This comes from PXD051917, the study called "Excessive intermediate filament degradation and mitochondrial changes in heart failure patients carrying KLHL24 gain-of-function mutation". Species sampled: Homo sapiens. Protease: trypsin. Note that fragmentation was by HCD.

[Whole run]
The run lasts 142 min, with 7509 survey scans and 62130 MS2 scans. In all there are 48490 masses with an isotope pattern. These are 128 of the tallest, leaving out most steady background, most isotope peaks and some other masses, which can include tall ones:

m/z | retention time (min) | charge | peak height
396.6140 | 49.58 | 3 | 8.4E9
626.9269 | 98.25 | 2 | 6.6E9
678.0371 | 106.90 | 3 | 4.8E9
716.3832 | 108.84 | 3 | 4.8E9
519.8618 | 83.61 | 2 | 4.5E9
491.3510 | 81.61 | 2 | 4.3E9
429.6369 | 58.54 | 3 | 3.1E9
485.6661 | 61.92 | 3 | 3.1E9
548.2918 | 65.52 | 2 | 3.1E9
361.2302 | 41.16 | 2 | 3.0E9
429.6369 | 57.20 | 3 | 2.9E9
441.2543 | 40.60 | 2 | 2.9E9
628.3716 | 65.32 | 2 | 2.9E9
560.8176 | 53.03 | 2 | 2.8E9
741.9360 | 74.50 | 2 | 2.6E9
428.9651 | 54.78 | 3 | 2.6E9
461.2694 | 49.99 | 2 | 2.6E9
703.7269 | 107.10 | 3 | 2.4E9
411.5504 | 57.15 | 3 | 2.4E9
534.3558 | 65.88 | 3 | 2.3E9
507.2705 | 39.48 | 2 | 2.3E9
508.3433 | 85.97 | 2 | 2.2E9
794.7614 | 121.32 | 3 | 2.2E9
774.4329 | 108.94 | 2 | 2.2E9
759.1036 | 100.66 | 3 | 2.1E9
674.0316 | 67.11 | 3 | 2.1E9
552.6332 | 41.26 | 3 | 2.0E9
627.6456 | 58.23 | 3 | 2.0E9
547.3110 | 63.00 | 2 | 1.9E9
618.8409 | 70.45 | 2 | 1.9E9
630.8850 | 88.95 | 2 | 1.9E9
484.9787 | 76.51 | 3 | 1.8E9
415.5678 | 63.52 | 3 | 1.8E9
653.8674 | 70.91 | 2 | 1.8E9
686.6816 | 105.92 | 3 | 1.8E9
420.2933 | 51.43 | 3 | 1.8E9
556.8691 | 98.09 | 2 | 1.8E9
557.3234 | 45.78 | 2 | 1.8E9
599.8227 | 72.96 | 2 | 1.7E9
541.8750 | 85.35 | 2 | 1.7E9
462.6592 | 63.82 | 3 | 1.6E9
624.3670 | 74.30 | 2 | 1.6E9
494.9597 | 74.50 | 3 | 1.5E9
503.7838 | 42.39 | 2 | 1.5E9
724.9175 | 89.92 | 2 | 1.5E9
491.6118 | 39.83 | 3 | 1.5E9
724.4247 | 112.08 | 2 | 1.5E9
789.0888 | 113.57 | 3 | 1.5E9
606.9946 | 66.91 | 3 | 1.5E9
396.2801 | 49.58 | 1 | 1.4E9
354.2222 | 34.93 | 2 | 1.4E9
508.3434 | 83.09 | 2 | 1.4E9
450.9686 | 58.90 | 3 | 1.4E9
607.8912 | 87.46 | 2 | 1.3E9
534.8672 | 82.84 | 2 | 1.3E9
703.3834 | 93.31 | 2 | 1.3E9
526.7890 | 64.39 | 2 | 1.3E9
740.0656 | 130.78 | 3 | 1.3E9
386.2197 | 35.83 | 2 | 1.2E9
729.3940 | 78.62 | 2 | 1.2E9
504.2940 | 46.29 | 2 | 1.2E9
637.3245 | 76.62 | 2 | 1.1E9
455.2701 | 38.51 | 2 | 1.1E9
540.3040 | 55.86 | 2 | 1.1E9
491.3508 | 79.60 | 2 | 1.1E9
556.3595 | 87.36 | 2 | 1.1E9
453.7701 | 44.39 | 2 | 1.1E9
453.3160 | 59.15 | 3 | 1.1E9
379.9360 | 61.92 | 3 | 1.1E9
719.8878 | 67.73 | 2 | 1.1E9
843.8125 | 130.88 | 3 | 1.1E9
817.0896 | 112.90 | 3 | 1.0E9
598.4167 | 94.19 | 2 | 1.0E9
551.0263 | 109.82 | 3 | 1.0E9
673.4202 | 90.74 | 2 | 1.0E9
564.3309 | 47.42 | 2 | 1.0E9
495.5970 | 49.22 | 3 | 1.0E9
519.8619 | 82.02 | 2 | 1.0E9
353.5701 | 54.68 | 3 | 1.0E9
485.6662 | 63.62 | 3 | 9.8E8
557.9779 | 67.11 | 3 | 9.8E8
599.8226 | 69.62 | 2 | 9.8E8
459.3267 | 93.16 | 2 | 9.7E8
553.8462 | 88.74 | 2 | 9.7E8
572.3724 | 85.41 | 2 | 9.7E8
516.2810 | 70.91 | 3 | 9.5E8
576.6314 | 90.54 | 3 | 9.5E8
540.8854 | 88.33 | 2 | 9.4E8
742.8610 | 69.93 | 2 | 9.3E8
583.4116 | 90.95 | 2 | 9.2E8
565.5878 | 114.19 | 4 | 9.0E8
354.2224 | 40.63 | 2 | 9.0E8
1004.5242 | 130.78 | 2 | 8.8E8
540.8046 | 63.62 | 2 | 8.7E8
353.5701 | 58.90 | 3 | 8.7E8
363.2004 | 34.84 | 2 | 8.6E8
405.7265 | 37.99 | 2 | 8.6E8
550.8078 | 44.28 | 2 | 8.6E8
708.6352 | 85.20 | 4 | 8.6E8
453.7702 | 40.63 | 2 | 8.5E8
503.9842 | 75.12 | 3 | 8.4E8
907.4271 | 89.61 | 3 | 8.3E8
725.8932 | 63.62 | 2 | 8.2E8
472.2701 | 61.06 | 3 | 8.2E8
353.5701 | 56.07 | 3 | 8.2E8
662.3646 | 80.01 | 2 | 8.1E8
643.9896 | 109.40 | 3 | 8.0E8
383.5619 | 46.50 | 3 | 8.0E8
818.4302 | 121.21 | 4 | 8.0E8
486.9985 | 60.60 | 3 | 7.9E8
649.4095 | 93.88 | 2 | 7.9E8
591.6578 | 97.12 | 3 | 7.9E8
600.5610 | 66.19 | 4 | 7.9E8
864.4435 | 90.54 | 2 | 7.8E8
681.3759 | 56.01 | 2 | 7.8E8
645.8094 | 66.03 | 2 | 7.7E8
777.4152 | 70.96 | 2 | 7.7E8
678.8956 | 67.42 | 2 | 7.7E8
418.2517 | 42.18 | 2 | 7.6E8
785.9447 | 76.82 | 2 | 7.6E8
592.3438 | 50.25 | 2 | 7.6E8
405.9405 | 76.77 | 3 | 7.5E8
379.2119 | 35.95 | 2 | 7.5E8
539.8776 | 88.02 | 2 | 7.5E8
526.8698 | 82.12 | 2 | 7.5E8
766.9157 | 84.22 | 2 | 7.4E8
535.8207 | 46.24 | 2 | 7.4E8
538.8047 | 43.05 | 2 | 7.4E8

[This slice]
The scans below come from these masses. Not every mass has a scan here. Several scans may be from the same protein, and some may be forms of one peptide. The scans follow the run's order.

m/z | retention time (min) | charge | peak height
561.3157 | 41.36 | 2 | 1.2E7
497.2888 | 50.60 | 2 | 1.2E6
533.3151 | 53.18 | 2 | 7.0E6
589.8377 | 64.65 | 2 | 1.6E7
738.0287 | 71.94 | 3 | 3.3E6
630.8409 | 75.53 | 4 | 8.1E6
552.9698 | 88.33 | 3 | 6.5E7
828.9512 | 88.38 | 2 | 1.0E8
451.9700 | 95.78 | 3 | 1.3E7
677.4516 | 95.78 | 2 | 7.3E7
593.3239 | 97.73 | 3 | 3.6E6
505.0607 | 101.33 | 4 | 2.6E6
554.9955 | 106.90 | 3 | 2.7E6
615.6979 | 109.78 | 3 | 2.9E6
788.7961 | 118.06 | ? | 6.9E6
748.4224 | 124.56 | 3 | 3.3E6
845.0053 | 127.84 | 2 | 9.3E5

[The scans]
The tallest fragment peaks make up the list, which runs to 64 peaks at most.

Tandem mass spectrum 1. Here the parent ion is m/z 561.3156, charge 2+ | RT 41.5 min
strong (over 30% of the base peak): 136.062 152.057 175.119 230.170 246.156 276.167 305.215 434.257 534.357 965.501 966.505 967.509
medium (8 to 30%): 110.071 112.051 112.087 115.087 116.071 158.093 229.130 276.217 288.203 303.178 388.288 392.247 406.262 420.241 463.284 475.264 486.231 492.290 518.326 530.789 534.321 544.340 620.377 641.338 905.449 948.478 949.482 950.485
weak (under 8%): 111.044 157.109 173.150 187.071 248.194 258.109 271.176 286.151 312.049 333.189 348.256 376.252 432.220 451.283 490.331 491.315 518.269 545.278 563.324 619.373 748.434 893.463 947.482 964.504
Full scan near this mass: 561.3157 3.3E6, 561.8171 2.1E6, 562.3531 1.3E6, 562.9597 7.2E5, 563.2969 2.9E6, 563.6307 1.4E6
Assignments:
| m/z | ion |
|---|---|
| 175.12 | y1 |
| 246.16 | y2 |
| 432.22 | y4 |
| 392.25 | b1 |
| 491.32 | b2 |
| 619.37 | b3 |
| 157.11 | y1-H2O |
| 158.09 | y1-NH3 |
| 229.13 | y2-NH3 |
| 486.23 | y5-NH3 |
| 112.09 | imm(R-NH3) |
| 305.22 | intact tag |
Sequence: [TMTpro]-SVQAGEAR
Chance of being right: 99%
From: Glycogenin-2 (GYG2, O15488)

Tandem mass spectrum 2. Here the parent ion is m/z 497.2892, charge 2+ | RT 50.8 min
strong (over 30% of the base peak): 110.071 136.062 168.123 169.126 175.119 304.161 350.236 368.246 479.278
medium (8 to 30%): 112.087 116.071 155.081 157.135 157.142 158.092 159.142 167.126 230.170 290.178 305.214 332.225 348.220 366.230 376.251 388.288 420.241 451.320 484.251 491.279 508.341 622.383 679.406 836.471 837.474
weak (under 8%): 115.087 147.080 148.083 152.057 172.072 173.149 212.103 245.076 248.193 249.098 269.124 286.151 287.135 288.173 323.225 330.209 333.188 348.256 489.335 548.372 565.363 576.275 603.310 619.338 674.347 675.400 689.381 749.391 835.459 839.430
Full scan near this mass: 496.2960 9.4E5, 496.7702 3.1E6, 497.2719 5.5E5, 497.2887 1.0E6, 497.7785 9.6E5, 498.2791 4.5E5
Assignments: no assignments
Sequence: unknown

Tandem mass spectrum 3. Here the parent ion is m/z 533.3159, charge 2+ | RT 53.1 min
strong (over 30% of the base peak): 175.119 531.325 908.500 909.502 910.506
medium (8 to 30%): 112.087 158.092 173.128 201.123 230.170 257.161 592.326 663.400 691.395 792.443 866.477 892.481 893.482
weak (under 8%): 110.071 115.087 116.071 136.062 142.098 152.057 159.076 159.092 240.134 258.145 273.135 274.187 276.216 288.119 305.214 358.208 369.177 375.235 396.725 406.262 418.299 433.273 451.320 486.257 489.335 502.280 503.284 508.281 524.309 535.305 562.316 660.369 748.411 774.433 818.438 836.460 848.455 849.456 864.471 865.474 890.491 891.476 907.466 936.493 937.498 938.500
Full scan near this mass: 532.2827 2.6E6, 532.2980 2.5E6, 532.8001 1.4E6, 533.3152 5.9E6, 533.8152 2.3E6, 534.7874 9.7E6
Assignments:
| m/z | ion |
|---|---|
| 175.12 | y1 |
| 274.19 | y2 |
| 375.24 | y3 |
| 531.33 | y5 |
| 660.37 | y6 |
| 406.26 | b1 |
| 535.31 | b2 |
| 592.33 | b3 |
| 691.40 | b4 |
| 792.44 | b5 |
| 158.09 | y1-NH3 |
| 257.16 | y2-NH3 |
| 358.21 | y3-NH3 |
| 774.43 | b5-H2O |
| 663.40 | a4 |
| 524.31 | precursor-H2O++ |
| 240.13 | int(GVT-H2O) |
| 258.15 | int(GVT) |
| 112.09 | imm(R-NH3) |
| 305.21 | intact tag |
Sequence: [TMTpro]-TEGVTVR
Chance of being right: 99%
From: Glycine amidinotransferase, mitochondrial (GATM, P50440)

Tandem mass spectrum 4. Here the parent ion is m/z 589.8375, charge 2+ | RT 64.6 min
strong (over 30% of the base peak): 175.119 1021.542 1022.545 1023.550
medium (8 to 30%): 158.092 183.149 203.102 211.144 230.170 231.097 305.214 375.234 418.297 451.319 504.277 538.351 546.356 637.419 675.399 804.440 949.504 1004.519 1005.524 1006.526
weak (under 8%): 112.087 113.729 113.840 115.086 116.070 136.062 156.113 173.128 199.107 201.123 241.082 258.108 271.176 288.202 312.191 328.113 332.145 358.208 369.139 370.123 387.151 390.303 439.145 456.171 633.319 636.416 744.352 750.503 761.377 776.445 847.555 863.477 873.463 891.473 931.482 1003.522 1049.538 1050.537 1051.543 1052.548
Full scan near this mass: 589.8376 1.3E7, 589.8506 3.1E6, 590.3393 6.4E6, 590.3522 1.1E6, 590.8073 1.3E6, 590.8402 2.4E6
Assignments:
| m/z | ion |
|---|---|
| 175.12 | y1 |
| 288.20 | y2 |
| 375.23 | y3 |
| 504.28 | y4 |
| 633.32 | y5 |
| 761.38 | y6 |
| 418.30 | b1 |
| 546.36 | b2 |
| 675.40 | b3 |
| 804.44 | b4 |
| 891.47 | b5 |
| 158.09 | y1-NH3 |
| 271.18 | y2-NH3 |
| 358.21 | y3-NH3 |
| 744.35 | y6-NH3 |
| 873.46 | b5-H2O |
| 390.30 | a1 |
| 776.45 | a4 |
| 863.48 | a5 |
| 369.14 | int(QEE-H2O) |
| 387.15 | int(QEE) |
| 112.09 | imm(R-NH3) |
| 305.21 | intact tag |
Sequence: [TMTpro]-IQEESLR
Chance of being right: 55%
Runners-up: [TMTpro]-LQEESLR, 40%
Mass alone cannot separate the I and L versions.
From: Heat shock 70 kDa protein 6 (HSPA6, P17066) (or a close relative)

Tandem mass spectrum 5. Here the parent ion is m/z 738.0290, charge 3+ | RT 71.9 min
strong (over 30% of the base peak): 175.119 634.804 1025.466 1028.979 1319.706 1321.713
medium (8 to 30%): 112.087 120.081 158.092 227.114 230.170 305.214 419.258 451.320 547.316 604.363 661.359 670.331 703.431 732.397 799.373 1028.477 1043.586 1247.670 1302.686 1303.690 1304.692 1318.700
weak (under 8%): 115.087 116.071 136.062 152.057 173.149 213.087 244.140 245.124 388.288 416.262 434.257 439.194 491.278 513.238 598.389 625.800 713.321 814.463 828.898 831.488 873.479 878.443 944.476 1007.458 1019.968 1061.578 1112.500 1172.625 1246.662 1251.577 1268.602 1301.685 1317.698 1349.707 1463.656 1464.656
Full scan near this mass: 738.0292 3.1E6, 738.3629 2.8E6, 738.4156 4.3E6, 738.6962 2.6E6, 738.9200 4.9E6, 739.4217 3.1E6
Assignments:
| m/z | ion |
|---|---|
| 175.12 | y1 |
| 670.33 | y5 |
| 799.37 | y6 |
| 1025.47 | y8 |
| 513.24 | y8++ |
| 1268.60 | y10 |
| 634.80 | y10++ |
| 419.26 | b1 |
| 547.32 | b2 |
| 661.36 | b3 |
| 732.40 | b4 |
| 944.48 | b6 |
| 828.90 | b12++ |
| 158.09 | y1-NH3 |
| 244.14 | y2-H2O |
| 245.12 | y2-NH3 |
| 1007.46 | y8-H2O |
| 1251.58 | y10-NH3 |
| 625.80 | y10-H2O++ |
| 1463.66 | y12-NH3 |
| 112.09 | imm(R-NH3) |
| 120.08 | imm(F) |
| 305.21 | intact tag |
| 1464.66 | y12-NH3 M+1 |
Sequence: [TMTpro]-NQNAPDSRPEENFFSR
Chance of being right: 99%
From: Regulator of nonsense transcripts 2 (UPF2, Q9HAU5)

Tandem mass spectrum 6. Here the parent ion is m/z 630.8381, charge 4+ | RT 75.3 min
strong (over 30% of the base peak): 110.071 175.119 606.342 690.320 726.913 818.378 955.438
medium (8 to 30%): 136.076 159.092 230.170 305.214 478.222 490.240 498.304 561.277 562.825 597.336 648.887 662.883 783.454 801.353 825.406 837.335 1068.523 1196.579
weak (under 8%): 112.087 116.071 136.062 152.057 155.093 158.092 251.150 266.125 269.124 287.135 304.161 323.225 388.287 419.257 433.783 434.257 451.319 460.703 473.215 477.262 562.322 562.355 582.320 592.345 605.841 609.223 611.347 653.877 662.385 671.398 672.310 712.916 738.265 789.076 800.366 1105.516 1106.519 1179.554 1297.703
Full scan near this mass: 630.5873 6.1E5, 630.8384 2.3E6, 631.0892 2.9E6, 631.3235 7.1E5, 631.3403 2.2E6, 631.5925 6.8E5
Assignments:
| m/z | ion |
|---|---|
| 175.12 | y1 |
| 304.16 | y2 |
| 490.24 | y3 |
| 561.28 | y4 |
| 690.32 | y5 |
| 818.38 | y6 |
| 955.44 | y7 |
| 478.22 | y7++ |
| 1068.52 | y8 |
| 1196.58 | y9 |
| 434.26 | b1 |
| 433.78 | b2++ |
| 498.30 | b3++ |
| 562.83 | b4++ |
| 606.34 | b5++ |
| 662.88 | b6++ |
| 726.91 | b7++ |
| 783.45 | b8++ |
| 158.09 | y1-NH3 |
| 287.14 | y2-NH3 |
| 473.22 | y3-NH3 |
| 672.31 | y5-H2O |
| 800.37 | y6-H2O |
| 801.35 | y6-NH3 |
| 1179.55 | y9-NH3 |
| 597.34 | b5-H2O++ |
| 653.88 | b6-H2O++ |
| 251.15 | int(LH) |
| 266.13 | int(HQ) |
| 562.36 | int(K[TMTpro]E) |
| 110.07 | imm(H) |
| 112.09 | imm(R-NH3) |
| 159.09 | imm(W) |
| 305.21 | intact tag |
Sequence: [TMTpro]-EK[TMTpro]EESIQLHQEAWER
Chance of being right: 99%
From: Regulator of nonsense transcripts 2 (UPF2, Q9HAU5)

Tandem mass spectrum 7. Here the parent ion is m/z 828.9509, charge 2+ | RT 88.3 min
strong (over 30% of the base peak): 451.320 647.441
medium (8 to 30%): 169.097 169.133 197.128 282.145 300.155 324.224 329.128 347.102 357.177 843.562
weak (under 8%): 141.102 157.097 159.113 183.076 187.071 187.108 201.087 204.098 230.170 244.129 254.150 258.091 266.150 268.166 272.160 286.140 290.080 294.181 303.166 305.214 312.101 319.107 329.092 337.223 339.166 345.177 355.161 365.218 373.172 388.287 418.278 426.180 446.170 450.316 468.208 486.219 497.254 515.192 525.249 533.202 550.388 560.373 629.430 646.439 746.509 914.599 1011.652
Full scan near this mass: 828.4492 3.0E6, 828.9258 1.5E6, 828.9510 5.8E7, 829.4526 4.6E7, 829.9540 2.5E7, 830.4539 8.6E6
Assignments:
| m/z | ion |
|---|---|
| 451.32 | y1 |
| 550.39 | y2 |
| 647.44 | y3 |
| 746.51 | y4 |
| 843.56 | y5 |
| 914.60 | y6 |
| 1011.65 | y7 |
| 201.09 | b2 |
| 300.16 | b3 |
| 357.18 | b4 |
| 486.22 | b5 |
| 629.43 | y3-H2O |
| 183.08 | b2-H2O |
| 282.15 | b3-H2O |
| 339.17 | b4-H2O |
| 468.21 | b5-H2O |
| 272.16 | a3 |
| 141.10 | int(PA-CO) |
| 157.10 | int(VG) |
| 159.11 | int(SV-CO) |
| 169.10 | int(PA) |
| 169.13 | int(PV-CO) |
| 187.07 | int(GE) |
| 187.11 | int(SV) |
| 197.13 | int(PV) |
| 244.13 | int(SVG) |
| 258.09 | int(C[Carbamidomethyl]P) |
| 266.15 | int(PAP) |
| 268.17 | int(APV) |
| 286.14 | int(VGE) |
| 290.08 | int(EC[Carbamidomethyl]) |
| 294.18 | int(PVP) |
| 329.09 | int(GEC[Carbamidomethyl]-H2O) |
| 329.13 | int(C[Carbamidomethyl]PA) |
| 347.10 | int(GEC[Carbamidomethyl]) |
| 365.22 | int(PAPV) |
| 373.17 | int(SVGE) |
| 426.18 | int(C[Carbamidomethyl]PAP) |
| 446.17 | int(VGEC[Carbamidomethyl]) |
| 305.21 | intact tag |
Sequence: [Acetyl]-ASVGEC[Carbamidomethyl]PAPVPVK[TMTpro]
Chance of being right: 99%
From: ATP synthase F(0) complex subunit f, mitochondrial (ATP5MF, P56134)

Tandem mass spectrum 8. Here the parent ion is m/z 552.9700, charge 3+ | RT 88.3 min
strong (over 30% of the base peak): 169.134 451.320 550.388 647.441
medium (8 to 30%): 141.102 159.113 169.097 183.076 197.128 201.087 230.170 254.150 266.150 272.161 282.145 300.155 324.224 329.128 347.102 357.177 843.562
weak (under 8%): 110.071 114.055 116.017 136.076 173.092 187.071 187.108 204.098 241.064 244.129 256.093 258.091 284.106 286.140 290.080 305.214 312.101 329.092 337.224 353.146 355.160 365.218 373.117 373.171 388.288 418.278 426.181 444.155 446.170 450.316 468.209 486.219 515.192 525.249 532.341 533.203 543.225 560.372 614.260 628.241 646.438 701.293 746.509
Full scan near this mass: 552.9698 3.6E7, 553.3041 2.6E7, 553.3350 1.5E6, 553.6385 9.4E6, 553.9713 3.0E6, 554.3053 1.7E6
Same neutral mass as scan 7, at another charge and at about the same time. The peaks in common include scan 7's b3, b4, b5, y1, y2, y3, y4 and y5.
Assignments:
| m/z | ion |
|---|---|
| 451.32 | y1 |
| 550.39 | y2 |
| 647.44 | y3 |
| 324.22 | y3++ |
| 746.51 | y4 |
| 843.56 | y5 |
| 114.06 | b1 |
| 201.09 | b2 |
| 300.16 | b3 |
| 357.18 | b4 |
| 486.22 | b5 |
| 183.08 | b2-H2O |
| 282.15 | b3-H2O |
| 468.21 | b5-H2O |
| 628.24 | b6-H2O |
| 173.09 | a2 |
| 272.16 | a3 |
| 141.10 | int(PA-CO) |
| 159.11 | int(SV-CO) |
| 169.10 | int(PA) |
| 169.13 | int(PV-CO) |
| 187.07 | int(GE) |
| 187.11 | int(SV) |
| 197.13 | int(PV) |
| 244.13 | int(SVG) |
| 258.09 | int(C[Carbamidomethyl]P) |
| 266.15 | int(PAP) |
| 286.14 | int(VGE) |
| 290.08 | int(EC[Carbamidomethyl]) |
| 329.09 | int(GEC[Carbamidomethyl]-H2O) |
| 329.13 | int(C[Carbamidomethyl]PA) |
| 347.10 | int(GEC[Carbamidomethyl]) |
| 365.22 | int(PAPV) |
| 373.17 | int(SVGE) |
| 426.18 | int(C[Carbamidomethyl]PAP) |
| 444.16 | int(GEC[Carbamidomethyl]P) |
| 446.17 | int(VGEC[Carbamidomethyl]) |
| 305.21 | intact tag |
Sequence: [Acetyl]-ASVGEC[Carbamidomethyl]PAPVPVK[TMTpro]
Chance of being right: 99%
From: ATP synthase F(0) complex subunit f, mitochondrial (ATP5MF, P56134)

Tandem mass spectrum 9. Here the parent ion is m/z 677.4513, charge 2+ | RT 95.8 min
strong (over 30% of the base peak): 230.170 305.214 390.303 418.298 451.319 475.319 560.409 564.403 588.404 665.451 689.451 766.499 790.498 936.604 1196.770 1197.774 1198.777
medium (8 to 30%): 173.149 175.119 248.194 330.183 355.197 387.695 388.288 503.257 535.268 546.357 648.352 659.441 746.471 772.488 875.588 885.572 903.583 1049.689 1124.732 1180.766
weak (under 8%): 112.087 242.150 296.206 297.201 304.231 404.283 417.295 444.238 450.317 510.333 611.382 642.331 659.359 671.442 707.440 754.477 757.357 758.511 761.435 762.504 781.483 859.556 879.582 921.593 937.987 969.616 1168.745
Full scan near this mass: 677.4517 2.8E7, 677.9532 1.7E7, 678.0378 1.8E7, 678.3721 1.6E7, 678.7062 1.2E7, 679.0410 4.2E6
Assignments:
| m/z | ion |
|---|---|
| 451.32 | y1 |
| 564.40 | y2 |
| 665.45 | y3 |
| 766.50 | y4 |
| 879.58 | y5 |
| 936.60 | y6 |
| 418.30 | b1 |
| 475.32 | b2 |
| 588.40 | b3 |
| 689.45 | b4 |
| 790.50 | b5 |
| 903.58 | b6 |
| 671.44 | b4-H2O |
| 772.49 | b5-H2O |
| 885.57 | b6-H2O |
| 390.30 | a1 |
| 560.41 | a3 |
| 762.50 | a5 |
| 875.59 | a6 |
| 305.21 | intact tag |
Sequence: [TMTpro]-LGITTIK[TMTpro]
Chance of being right: 99%
From: Glycine amidinotransferase, mitochondrial (GATM, P50440)
Probably co-isolated: [TMTpro]-IQLVEEELDRAQER [z=3] - y1 175.12, y4 503.26, b2 546.36, y5 659.36, b3 659.44, b4 758.51

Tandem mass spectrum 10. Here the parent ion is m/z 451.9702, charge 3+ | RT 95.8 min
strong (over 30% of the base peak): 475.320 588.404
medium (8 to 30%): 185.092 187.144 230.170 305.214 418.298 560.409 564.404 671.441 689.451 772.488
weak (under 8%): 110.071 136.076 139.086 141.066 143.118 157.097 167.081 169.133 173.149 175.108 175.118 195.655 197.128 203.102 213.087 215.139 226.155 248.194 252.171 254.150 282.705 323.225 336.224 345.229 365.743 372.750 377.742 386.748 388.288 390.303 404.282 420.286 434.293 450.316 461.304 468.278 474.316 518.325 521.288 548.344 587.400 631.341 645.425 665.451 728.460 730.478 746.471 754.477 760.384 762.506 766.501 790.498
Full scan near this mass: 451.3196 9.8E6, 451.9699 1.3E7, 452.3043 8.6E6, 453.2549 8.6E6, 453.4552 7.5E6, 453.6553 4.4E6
The same neutral mass as scan 9, at another charge and at about the same time. Shared peaks include scan 9's b1, b2, b3, b4, b5, y2, y3 and y4.
Assignments:
| m/z | ion |
|---|---|
| 564.40 | y2 |
| 282.71 | y2++ |
| 665.45 | y3 |
| 766.50 | y4 |
| 418.30 | b1 |
| 475.32 | b2 |
| 588.40 | b3 |
| 689.45 | b4 |
| 790.50 | b5 |
| 434.29 | y1-NH3 |
| 671.44 | b4-H2O |
| 772.49 | b5-H2O |
| 390.30 | a1 |
| 560.41 | a3 |
| 762.51 | a5 |
| 175.11 | int(TT-CO) |
| 185.09 | int(TT-H2O) |
| 187.14 | int(IT-CO) |
| 197.13 | int(IT-H2O) |
| 203.10 | int(TT) |
| 215.14 | int(IT) |
| 305.21 | intact tag |
Sequence: [TMTpro]-LGITTIK[TMTpro]
Chance of being right: 98%
From: Glycine amidinotransferase, mitochondrial (GATM, P50440)

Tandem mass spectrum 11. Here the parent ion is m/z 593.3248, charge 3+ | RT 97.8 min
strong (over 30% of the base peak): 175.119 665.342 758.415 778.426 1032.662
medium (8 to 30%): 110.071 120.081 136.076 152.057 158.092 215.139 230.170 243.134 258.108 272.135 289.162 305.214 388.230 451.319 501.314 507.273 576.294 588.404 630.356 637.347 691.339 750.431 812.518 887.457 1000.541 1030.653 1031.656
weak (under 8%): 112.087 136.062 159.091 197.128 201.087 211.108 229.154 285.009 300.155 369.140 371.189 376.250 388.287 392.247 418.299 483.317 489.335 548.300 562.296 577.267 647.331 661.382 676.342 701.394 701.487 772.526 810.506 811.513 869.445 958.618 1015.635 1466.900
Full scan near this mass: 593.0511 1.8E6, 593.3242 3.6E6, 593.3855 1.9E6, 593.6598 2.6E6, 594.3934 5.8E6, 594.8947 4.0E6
Assignments:
| m/z | ion |
|---|---|
| 175.12 | y1 |
| 289.16 | y2 |
| 388.23 | y3 |
| 501.31 | y4 |
| 630.36 | y5 |
| 701.39 | y6 |
| 758.42 | y7 |
| 887.46 | y8 |
| 1000.54 | y9 |
| 392.25 | b1 |
| 507.27 | b2 |
| 665.34 | b4 |
| 778.43 | b5 |
| 158.09 | y1-NH3 |
| 272.14 | y2-NH3 |
| 869.45 | y8-H2O |
| 576.29 | b3-H2O |
| 647.33 | b4-H2O |
| 637.35 | a4 |
| 750.43 | a5 |
| 201.09 | int(AE) |
| 215.14 | int(LE-CO) |
| 243.13 | int(LE) |
| 258.11 | int(EGA) |
| 300.16 | int(LEG) |
| 371.19 | int(LEGA) |
| 112.09 | imm(R-NH3) |
| 305.21 | intact tag |
Sequence: [TMTpro]-SDSALLEGAELVNR
Chance of being right: 99%
From: Huntingtin (HTT, P42858)

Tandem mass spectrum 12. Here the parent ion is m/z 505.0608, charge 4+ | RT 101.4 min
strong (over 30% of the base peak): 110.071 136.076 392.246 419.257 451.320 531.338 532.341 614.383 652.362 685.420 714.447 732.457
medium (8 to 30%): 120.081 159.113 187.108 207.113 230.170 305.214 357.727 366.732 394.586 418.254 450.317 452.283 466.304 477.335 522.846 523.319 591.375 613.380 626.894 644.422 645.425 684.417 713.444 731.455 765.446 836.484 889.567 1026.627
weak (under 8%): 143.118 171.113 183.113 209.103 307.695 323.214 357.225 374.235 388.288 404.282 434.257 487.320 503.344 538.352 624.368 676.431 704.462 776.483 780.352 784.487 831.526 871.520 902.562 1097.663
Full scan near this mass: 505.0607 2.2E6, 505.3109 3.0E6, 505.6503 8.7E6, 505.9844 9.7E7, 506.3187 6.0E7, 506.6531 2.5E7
Assignments:
| m/z | ion |
|---|---|
| 451.32 | y1 |
| 676.43 | y3 |
| 466.30 | y5++ |
| 522.85 | y6++ |
| 591.38 | y7++ |
| 394.59 | y7+++ |
| 626.89 | y8++ |
| 452.28 | b1 |
| 523.32 | b2 |
| 652.36 | b3 |
| 765.45 | b4 |
| 836.48 | b5 |
| 624.37 | a3 |
| 110.07 | imm(H) |
| 120.08 | imm(F) |
| 305.21 | intact tag |
Sequence: [TMTpro]-FAELAHLVRPQK[TMTpro]
Chance of being right: 99%
From: Huntingtin (HTT, P42858)

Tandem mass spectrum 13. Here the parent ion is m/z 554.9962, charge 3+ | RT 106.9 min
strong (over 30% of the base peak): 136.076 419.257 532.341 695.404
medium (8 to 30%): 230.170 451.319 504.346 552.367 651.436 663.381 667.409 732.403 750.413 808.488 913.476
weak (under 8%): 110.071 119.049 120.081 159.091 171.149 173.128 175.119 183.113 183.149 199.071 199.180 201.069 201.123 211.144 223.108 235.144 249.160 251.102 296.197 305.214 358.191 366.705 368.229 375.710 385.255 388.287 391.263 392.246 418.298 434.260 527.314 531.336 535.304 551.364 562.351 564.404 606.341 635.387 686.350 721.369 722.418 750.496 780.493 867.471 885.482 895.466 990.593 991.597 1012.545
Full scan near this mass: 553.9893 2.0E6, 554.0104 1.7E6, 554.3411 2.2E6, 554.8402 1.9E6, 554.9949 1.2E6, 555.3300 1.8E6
Assignments:
| m/z | ion |
|---|---|
| 451.32 | y1 |
| 552.37 | y2 |
| 651.44 | y3 |
| 419.26 | b1 |
| 532.34 | b2 |
| 663.38 | b3 |
| 750.41 | b4 |
| 913.48 | b5 |
| 1012.55 | b6 |
| 732.40 | b4-H2O |
| 895.47 | b5-H2O |
| 391.26 | a1 |
| 504.35 | a2 |
| 635.39 | a3 |
| 722.42 | a4 |
| 885.48 | a5 |
| 173.13 | int(VT-CO) |
| 183.11 | int(VT-H2O) |
| 201.12 | int(VT) |
| 223.11 | int(SY-CO) |
| 251.10 | int(SY) |
| 136.08 | imm(Y) |
| 305.21 | intact tag |
Sequence: [TMTpro]-NLMSYVVTK[TMTpro]
Chance of being right: 99%
From: LETM1 domain-containing protein 1 (LETMD1, Q6P1Q0)

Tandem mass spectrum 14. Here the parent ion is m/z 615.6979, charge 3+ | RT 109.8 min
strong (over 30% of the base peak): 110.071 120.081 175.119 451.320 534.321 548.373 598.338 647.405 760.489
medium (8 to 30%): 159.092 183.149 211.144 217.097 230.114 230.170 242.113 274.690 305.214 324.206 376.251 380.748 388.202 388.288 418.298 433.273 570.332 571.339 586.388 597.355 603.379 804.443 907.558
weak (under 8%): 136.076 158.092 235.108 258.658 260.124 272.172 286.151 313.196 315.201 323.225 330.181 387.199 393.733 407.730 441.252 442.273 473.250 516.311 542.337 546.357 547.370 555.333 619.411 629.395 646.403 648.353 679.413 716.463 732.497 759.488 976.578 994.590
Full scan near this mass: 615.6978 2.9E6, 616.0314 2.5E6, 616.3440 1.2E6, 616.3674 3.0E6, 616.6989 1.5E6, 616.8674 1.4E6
Assignments:
| m/z | ion |
|---|---|
| 451.32 | y1 |
| 548.37 | y2 |
| 274.69 | y2++ |
| 679.41 | y3 |
| 433.27 | b1 |
| 534.32 | b2 |
| 647.41 | b3 |
| 760.49 | b4 |
| 907.56 | b5 |
| 994.59 | b6 |
| 516.31 | b2-H2O |
| 629.40 | b3-H2O |
| 976.58 | b6-H2O |
| 619.41 | a3 |
| 732.50 | a4 |
| 217.10 | int(FS-H2O) |
| 235.11 | int(FS) |
| 242.11 | int(SAT-H2O) |
| 260.12 | int(SAT) |
| 120.08 | imm(F) |
| 305.21 | intact tag |
Sequence: [TMTpro]-QTLLFSATMPK[TMTpro]
Chance of being right: 99%
From: Probable ATP-dependent RNA helicase DDX41 (DDX41, Q9UJV9)

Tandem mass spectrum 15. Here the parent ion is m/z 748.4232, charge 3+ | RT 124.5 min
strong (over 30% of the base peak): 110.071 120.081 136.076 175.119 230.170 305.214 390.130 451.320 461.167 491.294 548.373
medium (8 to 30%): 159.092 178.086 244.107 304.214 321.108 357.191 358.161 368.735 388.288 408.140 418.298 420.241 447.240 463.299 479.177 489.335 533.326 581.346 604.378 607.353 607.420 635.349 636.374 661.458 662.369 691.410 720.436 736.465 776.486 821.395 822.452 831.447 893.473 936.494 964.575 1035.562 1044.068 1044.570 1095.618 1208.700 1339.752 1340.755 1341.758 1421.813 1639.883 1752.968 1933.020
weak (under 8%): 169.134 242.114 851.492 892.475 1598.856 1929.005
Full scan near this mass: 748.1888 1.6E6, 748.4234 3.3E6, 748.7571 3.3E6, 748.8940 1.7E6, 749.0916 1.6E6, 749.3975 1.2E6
Assignments:
| m/z | ion |
|---|---|
| 175.12 | y1 |
| 607.42 | y2 |
| 304.21 | y2++ |
| 736.47 | y3 |
| 368.74 | y3++ |
| 851.49 | y4 |
| 964.58 | y5 |
| 1095.62 | y6 |
| 1208.70 | y7 |
| 1421.81 | y9 |
| 1639.88 | y11 |
| 1752.97 | y12 |
| 491.29 | b1 |
| 604.38 | b2 |
| 691.41 | b3 |
| 822.45 | b4 |
| 936.49 | b5 |
| 1035.56 | b6 |
| 463.30 | a1 |
| 358.16 | int(LDE) |
| 159.09 | imm(W) |
| 305.21 | intact tag |
Sequence: [TMTpro]-WLSMNVLMLDEK[TMTpro]R
Chance of being right: 99%
From: Glycine amidinotransferase, mitochondrial (GATM, P50440)

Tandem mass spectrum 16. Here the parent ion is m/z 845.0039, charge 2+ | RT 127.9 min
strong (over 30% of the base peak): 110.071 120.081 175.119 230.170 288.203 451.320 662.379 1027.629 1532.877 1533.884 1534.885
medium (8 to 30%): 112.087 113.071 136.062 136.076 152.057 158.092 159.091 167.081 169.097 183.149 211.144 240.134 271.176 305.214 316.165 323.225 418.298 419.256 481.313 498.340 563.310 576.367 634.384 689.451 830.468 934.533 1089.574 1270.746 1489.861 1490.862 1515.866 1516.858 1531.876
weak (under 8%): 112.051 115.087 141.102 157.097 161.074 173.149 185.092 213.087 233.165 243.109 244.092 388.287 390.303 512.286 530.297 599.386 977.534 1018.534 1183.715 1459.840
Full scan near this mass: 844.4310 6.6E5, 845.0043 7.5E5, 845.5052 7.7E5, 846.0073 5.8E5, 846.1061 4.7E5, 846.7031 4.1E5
Assignments:
| m/z | ion |
|---|---|
| 175.12 | y1 |
| 288.20 | y2 |
| 498.34 | y4 |
| 599.39 | y5 |
| 1027.63 | y9 |
| 1183.72 | y11 |
| 1270.75 | y12 |
| 419.26 | b1 |
| 563.31 | b3 |
| 662.38 | b4 |
| 830.47 | b6 |
| 977.53 | b7 |
| 158.09 | y1-NH3 |
| 271.18 | y2-NH3 |
| 481.31 | y4-NH3 |
| 634.38 | a4 |
| 316.17 | int(PAF) |
| 530.30 | int(PAFLT) |
| 112.09 | imm(R-NH3) |
| 120.08 | imm(F) |
| 305.21 | intact tag |
Sequence: [TMTpro]-NSGVPAFLTPLLR
Chance of being right: 99%
From: Huntingtin (HTT, P42858)

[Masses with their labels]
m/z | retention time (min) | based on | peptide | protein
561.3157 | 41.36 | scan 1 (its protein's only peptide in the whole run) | [TMTpro]-SVQAGEAR | GYG2 (rests on one peptide)
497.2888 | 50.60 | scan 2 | not assigned | -
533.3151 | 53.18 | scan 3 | [TMTpro]-TEGVTVR | GATM
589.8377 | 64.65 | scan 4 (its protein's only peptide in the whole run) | [TMTpro]-IQEESLR (I or L uncertain) | HSPA6 (or a close relative) (rests on one peptide)
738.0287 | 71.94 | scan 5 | [TMTpro]-NQNAPDSRPEENFFSR | UPF2
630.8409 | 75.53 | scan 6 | [TMTpro]-EK[TMTpro]EESIQLHQEAWER | UPF2
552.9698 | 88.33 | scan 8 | [Acetyl]-ASVGEC[Carbamidomethyl]PAPVPVK[TMTpro] | ATP5MF
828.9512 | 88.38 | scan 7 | [Acetyl]-ASVGEC[Carbamidomethyl]PAPVPVK[TMTpro] | ATP5MF
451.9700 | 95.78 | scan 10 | [TMTpro]-LGITTIK[TMTpro] | GATM
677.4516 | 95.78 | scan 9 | [TMTpro]-LGITTIK[TMTpro] | GATM
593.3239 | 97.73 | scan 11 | [TMTpro]-SDSALLEGAELVNR | HTT
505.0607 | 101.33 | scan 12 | [TMTpro]-FAELAHLVRPQK[TMTpro] | HTT
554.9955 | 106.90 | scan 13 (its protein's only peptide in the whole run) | [TMTpro]-NLMSYVVTK[TMTpro] | LETMD1 (rests on one peptide)
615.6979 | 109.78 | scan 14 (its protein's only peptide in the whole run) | [TMTpro]-QTLLFSATMPK[TMTpro] | DDX41 (rests on one peptide)
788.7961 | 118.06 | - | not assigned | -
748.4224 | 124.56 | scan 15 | [TMTpro]-WLSMNVLMLDEK[TMTpro]R | GATM
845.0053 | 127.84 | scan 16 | [TMTpro]-NSGVPAFLTPLLR | HTT

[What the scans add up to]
- Scans 3, 9, 10 and 15: 3 peptides of Glycine amidinotransferase, mitochondrial (GATM, P50440). These scans cover residues 136-142, 357-369 and 386-392 of its 423 residues.
- Scans 5 and 6: 2 peptides of Regulator of nonsense transcripts 2 (UPF2, Q9HAU5). These scans cover residues 123-137 and 148-163 of its 1272 residues.
- Scans 11, 12 and 16: 3 peptides of Huntingtin (HTT, P42858). These scans cover residues 190-201, 2112-2125 and 2381-2393 of its 3142 residues.